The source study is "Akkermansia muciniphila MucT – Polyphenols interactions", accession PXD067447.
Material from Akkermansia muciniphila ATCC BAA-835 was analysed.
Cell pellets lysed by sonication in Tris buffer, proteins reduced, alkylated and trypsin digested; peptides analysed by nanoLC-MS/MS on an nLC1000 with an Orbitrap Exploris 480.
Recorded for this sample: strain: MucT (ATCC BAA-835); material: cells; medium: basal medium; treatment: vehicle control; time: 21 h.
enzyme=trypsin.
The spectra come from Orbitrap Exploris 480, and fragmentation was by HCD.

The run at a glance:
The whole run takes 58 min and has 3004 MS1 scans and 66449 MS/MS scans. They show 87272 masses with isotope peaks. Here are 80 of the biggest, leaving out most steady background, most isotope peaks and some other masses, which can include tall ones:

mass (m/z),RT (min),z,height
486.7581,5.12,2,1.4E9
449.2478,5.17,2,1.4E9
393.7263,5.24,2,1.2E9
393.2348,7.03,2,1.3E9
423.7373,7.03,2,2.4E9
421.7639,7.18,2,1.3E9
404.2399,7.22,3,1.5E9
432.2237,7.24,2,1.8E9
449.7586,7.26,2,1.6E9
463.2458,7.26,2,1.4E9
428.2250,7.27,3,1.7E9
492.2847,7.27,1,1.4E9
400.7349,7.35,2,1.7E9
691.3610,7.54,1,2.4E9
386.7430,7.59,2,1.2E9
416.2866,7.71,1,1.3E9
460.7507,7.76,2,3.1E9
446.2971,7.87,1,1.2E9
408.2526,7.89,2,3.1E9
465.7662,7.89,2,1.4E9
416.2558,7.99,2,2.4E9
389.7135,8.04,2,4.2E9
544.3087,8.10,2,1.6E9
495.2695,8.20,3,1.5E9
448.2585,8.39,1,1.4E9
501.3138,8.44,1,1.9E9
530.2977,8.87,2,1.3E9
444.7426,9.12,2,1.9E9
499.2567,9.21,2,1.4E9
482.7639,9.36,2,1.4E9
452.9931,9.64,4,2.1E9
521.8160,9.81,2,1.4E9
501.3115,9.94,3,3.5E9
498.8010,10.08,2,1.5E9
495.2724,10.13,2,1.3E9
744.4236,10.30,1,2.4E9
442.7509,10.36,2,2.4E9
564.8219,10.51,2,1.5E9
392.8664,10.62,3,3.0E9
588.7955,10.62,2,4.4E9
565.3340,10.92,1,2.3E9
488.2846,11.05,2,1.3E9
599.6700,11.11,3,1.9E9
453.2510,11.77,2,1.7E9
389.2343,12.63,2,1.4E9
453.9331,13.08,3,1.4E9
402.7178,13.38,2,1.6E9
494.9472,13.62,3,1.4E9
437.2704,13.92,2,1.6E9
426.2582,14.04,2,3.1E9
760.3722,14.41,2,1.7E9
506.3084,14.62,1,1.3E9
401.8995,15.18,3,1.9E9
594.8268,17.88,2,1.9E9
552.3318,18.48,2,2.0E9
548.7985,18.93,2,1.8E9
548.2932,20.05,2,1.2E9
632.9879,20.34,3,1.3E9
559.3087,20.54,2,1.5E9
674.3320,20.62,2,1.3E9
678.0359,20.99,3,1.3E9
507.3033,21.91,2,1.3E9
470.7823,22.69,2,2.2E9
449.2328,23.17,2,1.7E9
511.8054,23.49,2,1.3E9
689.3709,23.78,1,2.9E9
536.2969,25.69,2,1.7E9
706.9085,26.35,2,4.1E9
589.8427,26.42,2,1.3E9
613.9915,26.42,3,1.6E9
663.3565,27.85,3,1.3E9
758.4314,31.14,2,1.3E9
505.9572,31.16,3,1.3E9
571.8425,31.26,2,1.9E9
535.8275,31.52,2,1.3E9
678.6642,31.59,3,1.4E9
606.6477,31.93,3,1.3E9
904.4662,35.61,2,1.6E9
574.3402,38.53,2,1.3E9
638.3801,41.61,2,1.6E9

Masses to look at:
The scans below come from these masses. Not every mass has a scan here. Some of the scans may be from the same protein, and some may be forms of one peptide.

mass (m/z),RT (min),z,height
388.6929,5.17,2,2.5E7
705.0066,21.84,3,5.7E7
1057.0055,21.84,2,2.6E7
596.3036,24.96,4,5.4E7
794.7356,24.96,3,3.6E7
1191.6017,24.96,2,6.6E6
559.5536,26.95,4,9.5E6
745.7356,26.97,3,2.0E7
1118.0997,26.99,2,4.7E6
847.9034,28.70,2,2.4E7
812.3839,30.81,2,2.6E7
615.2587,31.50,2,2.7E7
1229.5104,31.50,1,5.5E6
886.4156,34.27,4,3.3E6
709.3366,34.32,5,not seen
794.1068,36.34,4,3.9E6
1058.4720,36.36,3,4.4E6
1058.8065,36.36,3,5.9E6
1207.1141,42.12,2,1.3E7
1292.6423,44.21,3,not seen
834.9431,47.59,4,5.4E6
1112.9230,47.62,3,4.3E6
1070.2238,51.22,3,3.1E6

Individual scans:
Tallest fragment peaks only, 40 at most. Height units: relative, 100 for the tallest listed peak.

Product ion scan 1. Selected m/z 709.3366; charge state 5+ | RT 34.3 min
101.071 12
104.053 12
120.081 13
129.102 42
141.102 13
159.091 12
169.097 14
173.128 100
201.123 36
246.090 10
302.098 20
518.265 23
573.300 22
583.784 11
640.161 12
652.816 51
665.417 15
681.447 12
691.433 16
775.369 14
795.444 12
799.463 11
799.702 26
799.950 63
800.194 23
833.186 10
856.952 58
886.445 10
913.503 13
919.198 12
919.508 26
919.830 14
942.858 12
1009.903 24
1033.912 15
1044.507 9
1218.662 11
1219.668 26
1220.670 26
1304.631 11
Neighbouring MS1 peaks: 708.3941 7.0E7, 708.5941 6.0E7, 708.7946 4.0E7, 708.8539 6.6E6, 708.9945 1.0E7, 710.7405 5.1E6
Explained peaks:
- 886.445: y8
- 1044.507: y10 +SA
- 1304.631: y12 +PY
- 652.816: y12++
- 518.265: b11++
- 583.784: b12++ +M
- 101.071: a2
- 104.053: imm(M)
- 159.091: imm(W)
Peptide candidates:
1) GALKGHVDAADMWSSNNENLQPYSAMMHGLAAR | 60%
2) other | 40%

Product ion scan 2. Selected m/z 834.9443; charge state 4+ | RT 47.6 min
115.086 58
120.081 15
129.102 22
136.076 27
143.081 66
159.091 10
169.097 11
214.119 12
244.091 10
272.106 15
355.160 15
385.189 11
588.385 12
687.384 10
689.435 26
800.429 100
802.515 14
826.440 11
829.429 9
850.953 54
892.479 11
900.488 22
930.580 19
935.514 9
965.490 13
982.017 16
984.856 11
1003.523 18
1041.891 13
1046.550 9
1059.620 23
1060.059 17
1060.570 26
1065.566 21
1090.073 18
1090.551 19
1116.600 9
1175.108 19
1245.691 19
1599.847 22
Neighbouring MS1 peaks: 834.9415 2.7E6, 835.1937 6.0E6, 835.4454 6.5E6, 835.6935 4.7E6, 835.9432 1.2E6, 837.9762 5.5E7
Explained peaks:
- 588.385: y5
- 689.435: y6 +T
- 802.515: y7 +L
- 930.580: y8 +Q
- 1059.620: y9 +E
- 687.384: y11++ +QW
- 1599.847: y13 +PE
- 800.429: y13++
- 850.953: y14++ +T
- 900.488: y15++ +V
- 982.017: y16++ +Y
- 1090.073: y18++ +SE
- 1175.108: y20++ +GI
- 826.440: y21+++ +K
- 935.514: y24+++ +ITL
- 1041.891: y27+++ +GDF
- 1065.566: y28+++ +A
- 143.081: b2 +AA
- 214.119: b3 +A
- 1245.691: b13
- 1046.550: b20++
- 129.102: y1-H2O
- 115.086: a2
- 355.160: int PEQ
- 120.081: imm(F)
- 136.076: imm(Y)
- 159.091: imm(W)
Peptide candidates:
1) AAAGDFITLKGISEYVTPEQWEQLTATLRK | 99%

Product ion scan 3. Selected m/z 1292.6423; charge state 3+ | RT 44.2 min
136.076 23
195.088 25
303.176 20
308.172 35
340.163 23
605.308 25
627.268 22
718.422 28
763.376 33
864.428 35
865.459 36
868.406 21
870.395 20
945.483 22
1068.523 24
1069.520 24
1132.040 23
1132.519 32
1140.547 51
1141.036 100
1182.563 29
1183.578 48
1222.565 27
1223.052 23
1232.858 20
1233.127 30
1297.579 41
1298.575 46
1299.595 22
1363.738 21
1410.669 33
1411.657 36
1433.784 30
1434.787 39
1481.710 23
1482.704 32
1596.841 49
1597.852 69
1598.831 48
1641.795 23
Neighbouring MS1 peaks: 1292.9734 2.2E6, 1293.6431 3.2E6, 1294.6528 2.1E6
Explained peaks:
- 605.308: y5
- 763.376: y7 +SA
- 864.428: y8 +T
- 1068.523: y10 +GF
- 1182.563: y11 +N
- 1297.579: y12 +D
- 1410.669: y13 +L
- 1481.710: y14 +A
- 1140.547: y22++
- 195.088: b2 +GH
- 308.172: b3 +I
- 303.176: b6++ +PSL
- 718.422: b7 +L
- 1433.784: b14
- 1596.841: b15 +Y
- 1132.040: y22-NH3++
- 340.163: int PQN
- 136.076: imm(Y)
- 1069.520: y10 13C
- 1298.575: y12 13C
- 1434.787: b14 13C
- 1482.704: y14 13C
- 1597.852: b15 13C
Peptide candidates:
1) GHIPSLLFLANQAAYPQNTGETAALDNGFTSACQQVK | 90%

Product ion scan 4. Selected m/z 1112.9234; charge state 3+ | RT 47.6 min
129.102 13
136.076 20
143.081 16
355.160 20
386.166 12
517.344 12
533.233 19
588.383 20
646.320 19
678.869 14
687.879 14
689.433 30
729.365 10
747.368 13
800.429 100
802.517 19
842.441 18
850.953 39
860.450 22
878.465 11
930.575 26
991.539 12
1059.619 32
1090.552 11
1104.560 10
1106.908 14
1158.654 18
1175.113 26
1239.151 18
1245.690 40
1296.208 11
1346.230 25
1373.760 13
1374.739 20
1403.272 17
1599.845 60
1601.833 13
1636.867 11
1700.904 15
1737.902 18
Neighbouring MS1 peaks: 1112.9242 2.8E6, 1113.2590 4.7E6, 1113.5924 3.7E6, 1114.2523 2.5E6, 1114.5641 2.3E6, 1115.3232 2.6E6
The same neutral mass as scan 2, in a different charge state and at about the same time. Recurring here: that scan's y6, y7, y8, y9, y13, y13++, y14++ and y20++.
Explained peaks:
- 517.344: y4
- 588.383: y5 +A
- 689.433: y6 +T
- 802.517: y7 +L
- 930.575: y8 +Q
- 1059.619: y9 +E
- 1373.760: y11 +QW
- 1599.845: y13 +PE
- 800.429: y13++
- 1700.904: y14 +T
- 850.953: y14++
- 1175.113: y20++
- 1239.151: y21++ +K
- 1346.230: y23++ +TL
- 143.081: b2 +AA
- 386.166: b5 +AGD
- 533.233: b6 +F
- 646.320: b7 +I
- 747.368: b8 +T
- 860.450: b9 +L
- 1158.654: b12 +KGI
- 1245.690: b13 +S
- 1374.739: b14 +E
- 687.879: b14++
- 1636.867: b16 +YV
- 1737.902: b17 +T
- 129.102: y1-H2O
- 729.365: b8-H2O
- 842.441: b9-H2O
- 678.869: b14-H2O++
- 1106.908: precursor-H2O+++
- 355.160: int PEQ
- 136.076: imm(Y)
Peptide candidates:
1) AAAGDFITLKGISEYVTPEQWEQLTATLRK | 99%

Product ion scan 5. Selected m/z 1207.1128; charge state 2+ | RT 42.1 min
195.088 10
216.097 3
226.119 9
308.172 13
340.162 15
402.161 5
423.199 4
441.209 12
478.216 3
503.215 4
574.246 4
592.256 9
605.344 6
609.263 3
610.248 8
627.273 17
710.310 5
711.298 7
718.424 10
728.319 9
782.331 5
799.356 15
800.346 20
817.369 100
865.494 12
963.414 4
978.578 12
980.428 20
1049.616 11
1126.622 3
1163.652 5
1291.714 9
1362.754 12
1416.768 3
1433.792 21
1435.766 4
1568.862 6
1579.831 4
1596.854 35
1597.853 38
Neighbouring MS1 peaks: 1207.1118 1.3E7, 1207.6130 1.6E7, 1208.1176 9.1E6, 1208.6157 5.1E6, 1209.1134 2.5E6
Against scan 3, the neutral mass is about 1462.69 Da lighter. The peaks in common include that scan's b2, b3, b7, b14 and b15.
Explained peaks:
- 478.216: y5
- 592.256: y6 +N
- 817.369: y8 +PQ
- 980.428: y9 +Y
- 195.088: b2 +GH
- 308.172: b3 +I
- 605.344: b6 +PSL
- 718.424: b7 +L
- 865.494: b8 +F
- 978.578: b9 +L
- 1049.616: b10 +A
- 1163.652: b11 +N
- 1291.714: b12 +Q
- 1362.754: b13 +A
- 1433.792: b14 +A
- 1596.854: b15 +Y
- 574.246: y6-H2O
- 799.356: y8-H2O
- 800.346: y8-NH3
- 963.414: y9-NH3
- 1416.768: b14-NH3
- 1579.831: b15-NH3
- 1568.862: a15
- 216.097: int NT
- 226.119: int PQ
- 340.162: int PQN
- 402.161: int NTGE
- 441.209: int PQNT
- 627.273: int PQNTGE
- 1597.853: b15 13C
Peptide candidates:
1) GHIPSLLFLANQAAYPQNTGETA | 99%

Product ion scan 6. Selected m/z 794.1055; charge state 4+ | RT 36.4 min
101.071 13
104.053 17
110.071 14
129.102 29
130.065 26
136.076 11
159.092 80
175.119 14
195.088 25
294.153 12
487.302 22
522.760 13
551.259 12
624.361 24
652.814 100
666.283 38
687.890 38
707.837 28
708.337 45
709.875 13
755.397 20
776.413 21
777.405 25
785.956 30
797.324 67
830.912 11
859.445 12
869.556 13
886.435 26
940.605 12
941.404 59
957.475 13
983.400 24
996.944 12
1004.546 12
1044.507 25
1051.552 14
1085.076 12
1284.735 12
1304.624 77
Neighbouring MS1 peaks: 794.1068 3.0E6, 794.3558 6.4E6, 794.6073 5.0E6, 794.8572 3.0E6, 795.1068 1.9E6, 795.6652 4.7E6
Explained peaks:
- 175.119: y1 +R
- 487.302: y5
- 624.361: y6 +H
- 755.397: y7 +M
- 886.435: y8 +M
- 957.475: y9 +A
- 1044.507: y10 +S
- 522.760: y10++
- 1304.624: y12 +PY
- 652.814: y12++
- 195.088: b2 +GH
- 294.153: b3 +V
- 551.259: b6 +DAA
- 666.283: b7 +D
- 797.324: b8 +M
- 983.400: b9 +W
- 707.837: y13-H2O++
- 708.337: y13-NH3++
- 101.071: imm(Q)
- 104.053: imm(M)
- 110.071: imm(H)
- 136.076: imm(Y)
- 159.092: imm(W)
Peptide candidates:
1) GHVDAADMWSSNNENLQPYSAMMHGLAAR | 99%

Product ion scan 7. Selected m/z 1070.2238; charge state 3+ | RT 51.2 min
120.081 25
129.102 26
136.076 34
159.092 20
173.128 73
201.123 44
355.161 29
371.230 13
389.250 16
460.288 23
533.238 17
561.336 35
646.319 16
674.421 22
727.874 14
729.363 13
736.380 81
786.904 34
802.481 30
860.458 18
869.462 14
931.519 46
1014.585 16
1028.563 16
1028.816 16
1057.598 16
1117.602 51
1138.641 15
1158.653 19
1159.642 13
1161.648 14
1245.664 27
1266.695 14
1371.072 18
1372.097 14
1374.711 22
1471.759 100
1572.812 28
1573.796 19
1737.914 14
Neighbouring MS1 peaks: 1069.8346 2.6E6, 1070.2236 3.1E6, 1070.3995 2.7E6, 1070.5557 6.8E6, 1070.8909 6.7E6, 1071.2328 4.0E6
Compared with scan 2, the neutral mass is about 128.10 Da lighter. The peaks in common include that scan's b13. Shifted by that mass: scan 2's y5 to 460.288 (y4 here), y6 to 561.336 (y5 here), y7 to 674.421 (y6 here), y8 to 802.481 (y7 here), y9 to 931.519 (y8 here).
Explained peaks:
- 389.250: y3 +TLR
- 460.288: y4 +A
- 561.336: y5 +T
- 674.421: y6 +L
- 802.481: y7 +Q
- 931.519: y8 +E
- 1117.602: y9 +W
- 1471.759: y12 +PEQ
- 736.380: y12++
- 1572.812: y13 +T
- 786.904: y13++
- 533.238: b6
- 646.319: b7 +I
- 860.458: b9 +TL
- 1158.653: b12 +KGI
- 1245.664: b13 +S
- 1374.711: b14 +E
- 1737.914: b17 +YVT
- 869.462: b17++
- 727.874: y12-NH3++
- 729.363: b8-H2O
- 173.128: int IS-CO
- 201.123: int IS
- 355.161: int PEQ
- 120.081: imm(F)
- 136.076: imm(Y)
- 159.092: imm(W)
Peptide candidates:
1) AAAGDFITLKGISEYVTPEQWEQLTATLR | 99%

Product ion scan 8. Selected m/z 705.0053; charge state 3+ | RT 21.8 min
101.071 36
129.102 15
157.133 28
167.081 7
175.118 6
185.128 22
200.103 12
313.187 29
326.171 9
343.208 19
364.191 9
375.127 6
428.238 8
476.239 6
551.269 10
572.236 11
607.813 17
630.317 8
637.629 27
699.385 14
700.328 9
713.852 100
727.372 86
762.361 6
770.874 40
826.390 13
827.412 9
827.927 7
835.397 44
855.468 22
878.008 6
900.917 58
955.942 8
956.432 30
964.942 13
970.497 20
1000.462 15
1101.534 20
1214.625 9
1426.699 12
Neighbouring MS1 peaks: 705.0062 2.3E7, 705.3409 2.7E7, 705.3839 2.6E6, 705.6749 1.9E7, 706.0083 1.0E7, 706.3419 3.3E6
Explained peaks:
- 175.118: y1 +R
- 343.208: y3 +PA
- 630.317: y6 +SAE
- 727.372: y7 +P
- 364.191: y7++
- 855.468: y8 +K
- 428.238: y8++
- 970.497: y9 +D
- 1101.534: y10 +M
- 551.269: y10++
- 1214.625: y11 +L
- 607.813: y11++
- 1426.699: y13 +PD
- 713.852: y13++
- 770.874: y14++ +N
- 835.397: y15++ +E
- 900.917: y16++ +M
- 964.942: y17++ +Q
- 1000.462: y18++ +A
- 185.128: b2 +LA
- 313.187: b3 +Q
- 762.361: y14-NH3++
- 826.390: y15-H2O++
- 955.942: y17-H2O++
- 956.432: y17-NH3++
- 157.133: a2
- 200.103: int AQ
- 326.171: int PDL
- 572.236: int PDLMD
- 700.328: int PDLMDK
- 101.071: imm(Q)
Peptide candidates:
1) LAQMENPDLMDKPSAEPAR | 99%

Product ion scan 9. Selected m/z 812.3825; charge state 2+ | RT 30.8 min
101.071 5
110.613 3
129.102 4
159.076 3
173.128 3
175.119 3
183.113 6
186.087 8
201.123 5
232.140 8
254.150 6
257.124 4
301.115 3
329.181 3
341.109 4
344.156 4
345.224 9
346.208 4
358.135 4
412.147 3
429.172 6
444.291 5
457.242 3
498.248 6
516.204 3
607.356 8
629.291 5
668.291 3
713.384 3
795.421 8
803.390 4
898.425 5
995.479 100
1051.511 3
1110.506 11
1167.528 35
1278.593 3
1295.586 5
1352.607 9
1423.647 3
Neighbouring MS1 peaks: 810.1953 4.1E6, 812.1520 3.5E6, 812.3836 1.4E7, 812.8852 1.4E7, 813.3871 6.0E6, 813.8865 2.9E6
Explained peaks:
- 175.119: y1 +R
- 232.140: y2 +G
- 345.224: y3 +L
- 444.291: y4 +V
- 607.356: y5 +Y
- 795.421: y7 +GM
- 898.425: y8 +C
- 995.479: y9 +P
- 498.248: y9++
- 1110.506: y10 +D
- 1167.528: y11 +G
- 1295.586: y12 +Q
- 1352.607: y13 +G
- 1423.647: y14 +A
- 201.123: b2 +LS
- 329.181: b4 +AG
- 457.242: b5 +Q
- 629.291: b7 +GD
- 668.291: y13-NH3++
- 183.113: b2-H2O
- 254.150: b3-H2O
- 173.128: a2
- 159.076: int SA
- 186.087: int GQ
- 257.124: int AGQ
- 301.115: int QGD
- 344.156: int SAGQ
- 358.135: int GQGD
- 101.071: imm(Q)
Peptide candidates:
1) LSAGQGDPCGMYVLGR | 99%

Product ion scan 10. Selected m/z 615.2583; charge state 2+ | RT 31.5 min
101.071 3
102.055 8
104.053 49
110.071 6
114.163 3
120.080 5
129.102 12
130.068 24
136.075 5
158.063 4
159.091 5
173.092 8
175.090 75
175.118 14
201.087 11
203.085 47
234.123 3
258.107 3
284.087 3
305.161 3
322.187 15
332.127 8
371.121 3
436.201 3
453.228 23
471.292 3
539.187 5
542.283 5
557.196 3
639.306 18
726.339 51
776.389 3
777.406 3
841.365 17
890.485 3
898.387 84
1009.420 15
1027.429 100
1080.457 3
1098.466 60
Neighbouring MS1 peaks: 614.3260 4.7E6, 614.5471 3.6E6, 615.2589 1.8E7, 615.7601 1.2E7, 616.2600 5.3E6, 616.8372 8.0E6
Explained peaks:
- 175.118: y1 +R
- 322.187: y2 +F
- 453.228: y3 +M
- 639.306: y4 +W
- 726.339: y5 +S
- 841.365: y6 +D
- 898.387: y7 +G
- 1027.429: y8 +E
- 1098.466: y9 +A
- 203.085: b2 +MA
- 332.127: b3 +E
- 305.161: y2-NH3
- 436.201: y3-NH3
- 1009.420: y8-H2O
- 1080.457: y9-H2O
- 175.090: a2
- 173.092: int AE-CO
- 201.087: int AE
- 258.107: int AEG
- 102.055: imm(E)
- 104.053: imm(M)
- 120.080: imm(F)
- 159.091: imm(W)
Peptide candidates:
1) MAEGDSWMFR | 99%

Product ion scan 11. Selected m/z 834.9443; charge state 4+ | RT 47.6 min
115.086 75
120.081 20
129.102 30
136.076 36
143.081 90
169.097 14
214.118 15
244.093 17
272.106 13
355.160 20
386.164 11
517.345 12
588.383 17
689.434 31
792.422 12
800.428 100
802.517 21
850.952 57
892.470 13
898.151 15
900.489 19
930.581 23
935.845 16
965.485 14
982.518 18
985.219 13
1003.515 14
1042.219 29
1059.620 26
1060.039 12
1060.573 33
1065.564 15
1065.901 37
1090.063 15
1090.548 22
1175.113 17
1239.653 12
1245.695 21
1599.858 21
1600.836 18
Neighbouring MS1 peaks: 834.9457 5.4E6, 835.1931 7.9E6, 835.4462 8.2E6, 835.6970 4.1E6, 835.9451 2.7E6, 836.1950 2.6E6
The same precursor as scan 2 and at about the same time. The peaks in common include scan 2's y9, y13, y13++, y14++, y15++, y18++, y20++ and y28+++.
Explained peaks:
- 517.345: y4
- 588.383: y5 +A
- 689.434: y6 +T
- 802.517: y7 +L
- 930.581: y8 +Q
- 1059.620: y9 +E
- 1599.858: y13
- 800.428: y13++
- 850.952: y14++ +T
- 900.489: y15++ +V
- 1090.063: y18++ +SEY
- 1175.113: y20++ +GI
- 1065.564: y28+++
- 143.081: b2 +AA
- 214.118: b3 +A
- 386.164: b5 +GD
- 1245.695: b13
- 982.518: b19++
- 129.102: y1-H2O
- 115.086: a2
- 244.093: int AGD
- 355.160: int PEQ
- 120.081: imm(F)
- 136.076: imm(Y)
- 1065.901: y28+++ 13C
Peptide candidates:
1) AAAGDFITLKGISEYVTPEQWEQLTATLRK | 99%

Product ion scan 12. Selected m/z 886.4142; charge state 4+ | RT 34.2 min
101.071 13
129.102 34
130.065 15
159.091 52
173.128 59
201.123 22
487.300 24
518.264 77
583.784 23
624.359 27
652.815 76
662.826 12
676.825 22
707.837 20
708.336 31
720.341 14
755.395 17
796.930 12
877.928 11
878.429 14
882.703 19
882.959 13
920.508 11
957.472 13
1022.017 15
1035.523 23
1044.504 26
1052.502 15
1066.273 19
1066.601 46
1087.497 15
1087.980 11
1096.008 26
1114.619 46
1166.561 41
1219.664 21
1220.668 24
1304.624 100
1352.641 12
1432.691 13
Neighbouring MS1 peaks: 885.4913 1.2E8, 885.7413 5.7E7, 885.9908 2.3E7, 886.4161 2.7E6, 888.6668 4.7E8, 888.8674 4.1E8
Against scan 6, the neutral mass is about 369.23 Da heavier. The peaks in common include scan 6's y5, y6, y7, y9, y10, y12 and y12++. Shifted by that mass: that scan's b7 to 1035.523 (b11 here), b8 to 1166.561 (b12 here), b9 to 1352.641 (b13 here).
Explained peaks:
- 487.300: y5
- 624.359: y6 +H
- 755.395: y7 +M
- 957.472: y9 +AM
- 1044.504: y10 +S
- 1304.624: y12 +PY
- 652.815: y12++
- 1432.691: y13 +Q
- 1096.008: y20++
- 1035.523: b11
- 518.264: b11++
- 1166.561: b12 +M
- 583.784: b12++
- 1352.641: b13 +W
- 676.825: b13++
- 720.341: b14++ +S
- 707.837: y13-H2O++
- 708.336: y13-NH3++
- 1087.497: y20-NH3++
- 101.071: a2
- 159.091: imm(W)
Peptide candidates:
1) GALKGHVDAADMWSSNNENLQPYSAMMHGLAAR | 90%

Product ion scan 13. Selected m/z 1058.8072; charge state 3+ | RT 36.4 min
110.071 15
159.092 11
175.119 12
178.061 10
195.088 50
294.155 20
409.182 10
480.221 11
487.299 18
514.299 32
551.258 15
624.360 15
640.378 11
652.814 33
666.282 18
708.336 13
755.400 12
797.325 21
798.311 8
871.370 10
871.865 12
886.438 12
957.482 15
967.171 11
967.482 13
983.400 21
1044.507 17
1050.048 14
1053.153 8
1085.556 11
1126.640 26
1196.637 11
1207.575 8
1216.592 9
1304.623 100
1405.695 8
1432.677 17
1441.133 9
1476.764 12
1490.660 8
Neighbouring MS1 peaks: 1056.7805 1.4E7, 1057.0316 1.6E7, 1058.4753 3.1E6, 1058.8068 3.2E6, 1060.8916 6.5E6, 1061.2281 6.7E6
Explained peaks:
- 175.119: y1 +R
- 487.299: y5
- 624.360: y6 +H
- 755.400: y7 +M
- 886.438: y8 +M
- 957.482: y9 +A
- 1044.507: y10 +S
- 1207.575: y11 +Y
- 1304.623: y12 +P
- 652.814: y12++
- 1432.677: y13 +Q
- 195.088: b2 +GH
- 294.155: b3 +V
- 409.182: b4 +D
- 480.221: b5 +A
- 551.258: b6 +A
- 666.282: b7 +D
- 797.325: b8 +M
- 983.400: b9 +W
- 871.370: b16++
- 708.336: y13-NH3++
- 110.071: imm(H)
- 159.092: imm(W)
- 871.865: b16++ 13C
Peptide candidates:
1) GHVDAADMWSSNNENLQPYSAMMHGLAAR at M+1 | 60%
2) GHVDAADMWSSNN(+0.98)ENLQPYSAMMHGLAAR | 10%
3) GHVDAADMWSSN(+0.98)NENLQPYSAMMHGLAAR | 10%
4) GHVDAADMWSSNNEN(+0.98)LQPYSAMMHGLAAR | 5%
5) other | 15%

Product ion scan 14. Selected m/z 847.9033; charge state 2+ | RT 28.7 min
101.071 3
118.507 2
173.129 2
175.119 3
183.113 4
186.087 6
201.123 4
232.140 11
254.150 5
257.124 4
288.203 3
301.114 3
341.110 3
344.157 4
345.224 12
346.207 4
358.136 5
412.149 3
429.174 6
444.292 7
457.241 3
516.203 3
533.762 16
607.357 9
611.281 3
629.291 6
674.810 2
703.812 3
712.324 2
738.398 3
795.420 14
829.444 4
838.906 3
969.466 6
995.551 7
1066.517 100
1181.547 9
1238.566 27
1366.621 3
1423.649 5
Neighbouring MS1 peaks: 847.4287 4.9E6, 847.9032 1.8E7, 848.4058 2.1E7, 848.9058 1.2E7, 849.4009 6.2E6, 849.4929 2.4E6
Relative to scan 9, this peptide measures about 71.04 Da heavier. The peaks in common include that scan's b5, b7, y1, y2, y3, y4, y5 and y7. Shifted by that mass, divided by the ion's charge: scan 9's y8 to 969.466, y9 to 1066.517, y9++ to 533.762, y10 to 1181.547, y11 to 1238.566.
Explained peaks:
- 175.119: y1 +R
- 232.140: y2 +G
- 345.224: y3 +L
- 444.292: y4 +V
- 607.357: y5 +Y
- 738.398: y6 +M
- 795.420: y7 +G
- 969.466: y8 +C(+71.04)
- 1066.517: y9 +P
- 533.762: y9++
- 1181.547: y10 +D
- 1238.566: y11 +G
- 1366.621: y12 +Q
- 1423.649: y13 +G
- 712.324: y13++
- 201.123: b2 +LS
- 457.241: b5 +AGQ
- 629.291: b7 +GD
- 674.810: y12-H2O++
- 703.812: y13-NH3++
- 183.113: b2-H2O
- 254.150: b3-H2O
- 611.281: b7-H2O
- 173.129: a2
- 838.906: precursor-H2O++
- 186.087: int GQ
- 257.124: int AGQ
- 301.114: int QGD
- 344.157: int SAGQ
- 358.136: int GQGD
- 101.071: imm(Q)
Peptide candidates:
1) LSAGQGDPC(+71.04)GMYVLGR | 90%

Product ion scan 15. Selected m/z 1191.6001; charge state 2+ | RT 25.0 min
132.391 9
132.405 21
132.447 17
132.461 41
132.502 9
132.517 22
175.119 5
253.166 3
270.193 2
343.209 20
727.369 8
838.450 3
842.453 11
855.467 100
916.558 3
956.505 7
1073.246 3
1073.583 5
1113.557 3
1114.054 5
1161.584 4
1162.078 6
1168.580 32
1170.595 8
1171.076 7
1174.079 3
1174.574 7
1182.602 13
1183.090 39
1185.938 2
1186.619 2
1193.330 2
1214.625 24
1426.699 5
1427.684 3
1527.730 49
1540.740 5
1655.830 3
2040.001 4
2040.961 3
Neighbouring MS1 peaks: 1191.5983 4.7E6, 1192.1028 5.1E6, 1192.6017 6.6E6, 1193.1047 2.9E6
Compared with scan 8, this peptide measures about 269.19 Da heavier. Recurring here: that scan's y1, y3, y7, y8, y11 and y13.
Explained peaks:
- 175.119: y1 +R
- 343.209: y3 +PA
- 727.369: y7
- 855.467: y8 +K
- 1214.625: y11 +LMD
- 1426.699: y13 +PD
- 1540.740: y14 +N
- 270.193: b2 +LR
- 842.453: b7
- 956.505: b8 +N
- 1168.580: b10 +PD
- 1527.730: b13 +LMD
- 1655.830: b14 +K
- 2040.001: b18
- 838.450: y8-NH3
- 253.166: b2-NH3
- 1182.602: precursor-H2O++
- 1183.090: precursor-NH3++
Peptide candidates:
1) LRLAQMENPDLMDKPSAEPAR | 90%

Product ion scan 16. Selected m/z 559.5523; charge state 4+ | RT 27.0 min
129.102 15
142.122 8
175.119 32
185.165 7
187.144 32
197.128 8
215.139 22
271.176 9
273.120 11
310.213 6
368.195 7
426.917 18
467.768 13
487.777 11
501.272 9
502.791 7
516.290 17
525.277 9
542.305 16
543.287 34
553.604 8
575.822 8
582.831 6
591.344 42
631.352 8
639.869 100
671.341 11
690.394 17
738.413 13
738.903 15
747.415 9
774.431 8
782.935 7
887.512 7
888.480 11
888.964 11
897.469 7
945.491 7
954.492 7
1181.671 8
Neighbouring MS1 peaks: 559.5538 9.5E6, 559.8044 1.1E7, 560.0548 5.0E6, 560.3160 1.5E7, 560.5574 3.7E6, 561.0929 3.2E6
Explained peaks:
- 501.272: y4
- 1181.671: y9
- 591.344: y9++
- 639.869: y10++ +P
- 426.917: y10+++
- 690.394: y11++ +T
- 747.415: y12++ +N
- 782.935: y13++ +A
- 897.469: y16++ +GGD
- 954.492: y17++ +N
- 215.139: b2 +LT
- 671.341: b7
- 129.102: y1-H2O
- 582.831: y9-NH3++
- 631.352: y10-NH3++
- 738.413: y12-H2O++
- 738.903: y12-NH3++
- 888.964: y16-NH3++
- 945.491: y17-H2O++
- 197.128: b2-H2O
- 310.213: b3-H2O
- 187.144: a2
Peptide candidates:
1) LTLNGGDANTPPWLRKPEQK | 90%

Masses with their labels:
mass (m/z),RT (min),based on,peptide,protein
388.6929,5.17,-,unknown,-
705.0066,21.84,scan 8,LAQMENPDLMDKPSAEPAR,Sel1 domain protein repeat-containing protein (B2UPU2)
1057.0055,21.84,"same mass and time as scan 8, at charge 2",LAQMENPDLMDKPSAEPAR,Sel1 domain protein repeat-containing protein (B2UPU2)
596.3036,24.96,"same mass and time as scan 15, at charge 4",LRLAQMENPDLMDKPSAEPAR,Sel1 domain protein repeat-containing protein (B2UPU2)
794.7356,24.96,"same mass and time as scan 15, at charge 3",LRLAQMENPDLMDKPSAEPAR,Sel1 domain protein repeat-containing protein (B2UPU2)
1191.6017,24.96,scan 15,LRLAQMENPDLMDKPSAEPAR,Sel1 domain protein repeat-containing protein (B2UPU2)
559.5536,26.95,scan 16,LTLNGGDANTPPWLRKPEQK,Sel1 domain protein repeat-containing protein (B2UPU2)
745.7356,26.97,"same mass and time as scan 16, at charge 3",LTLNGGDANTPPWLRKPEQK,Sel1 domain protein repeat-containing protein (B2UPU2)
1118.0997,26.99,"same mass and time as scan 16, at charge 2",LTLNGGDANTPPWLRKPEQK,Sel1 domain protein repeat-containing protein (B2UPU2)
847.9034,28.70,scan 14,LSAGQGDPC(+71.04)GMYVLGR,Sel1 domain protein repeat-containing protein (B2UPU2)
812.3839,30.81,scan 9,LSAGQGDPCGMYVLGR,Sel1 domain protein repeat-containing protein (B2UPU2)
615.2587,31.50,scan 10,MAEGDSWMFR,Sel1 domain protein repeat-containing protein (B2UPU2)
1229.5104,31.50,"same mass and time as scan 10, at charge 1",MAEGDSWMFR,Sel1 domain protein repeat-containing protein (B2UPU2)
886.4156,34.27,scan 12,GALKGHVDAADMWSSNNENLQPYSAMMHGLAAR,Sel1 domain protein repeat-containing protein (B2UPU2)
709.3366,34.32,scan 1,GALKGHVDAADMWSSNNENLQPYSAMMHGLAAR (uncertain),"Sel1 domain protein repeat-containing protein (B2UPU2), if the peptide is right"
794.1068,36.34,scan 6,GHVDAADMWSSNNENLQPYSAMMHGLAAR,Sel1 domain protein repeat-containing protein (B2UPU2)
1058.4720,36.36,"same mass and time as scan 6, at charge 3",GHVDAADMWSSNNENLQPYSAMMHGLAAR,Sel1 domain protein repeat-containing protein (B2UPU2)
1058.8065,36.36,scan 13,GHVDAADMWSSNNENLQPYSAMMHGLAAR at M+1 (modification uncertain),Sel1 domain protein repeat-containing protein (B2UPU2)
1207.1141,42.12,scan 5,GHIPSLLFLANQAAYPQNTGETA,Sel1 domain protein repeat-containing protein (B2UPU2)
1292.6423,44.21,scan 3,GHIPSLLFLANQAAYPQNTGETAALDNGFTSACQQVK,Sel1 domain protein repeat-containing protein (B2UPU2)
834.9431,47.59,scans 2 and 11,AAAGDFITLKGISEYVTPEQWEQLTATLRK,Sel1 domain protein repeat-containing protein (B2UPU2)
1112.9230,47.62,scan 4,AAAGDFITLKGISEYVTPEQWEQLTATLRK,Sel1 domain protein repeat-containing protein (B2UPU2)
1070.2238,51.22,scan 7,AAAGDFITLKGISEYVTPEQWEQLTATLR,Sel1 domain protein repeat-containing protein (B2UPU2)

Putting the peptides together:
- Scans 2, 3, 4, 5, 6, 7, 8, 9, 10, 11, 12, 13, 14, 15 and 16: 11 peptides of Sel1 domain protein repeat-containing protein (Amuc_2163, B2UPU2). These scans cover residues 441-461, 471-500, 537-552 and 564-663 of its 920 residues. Scan 1 may belong here too.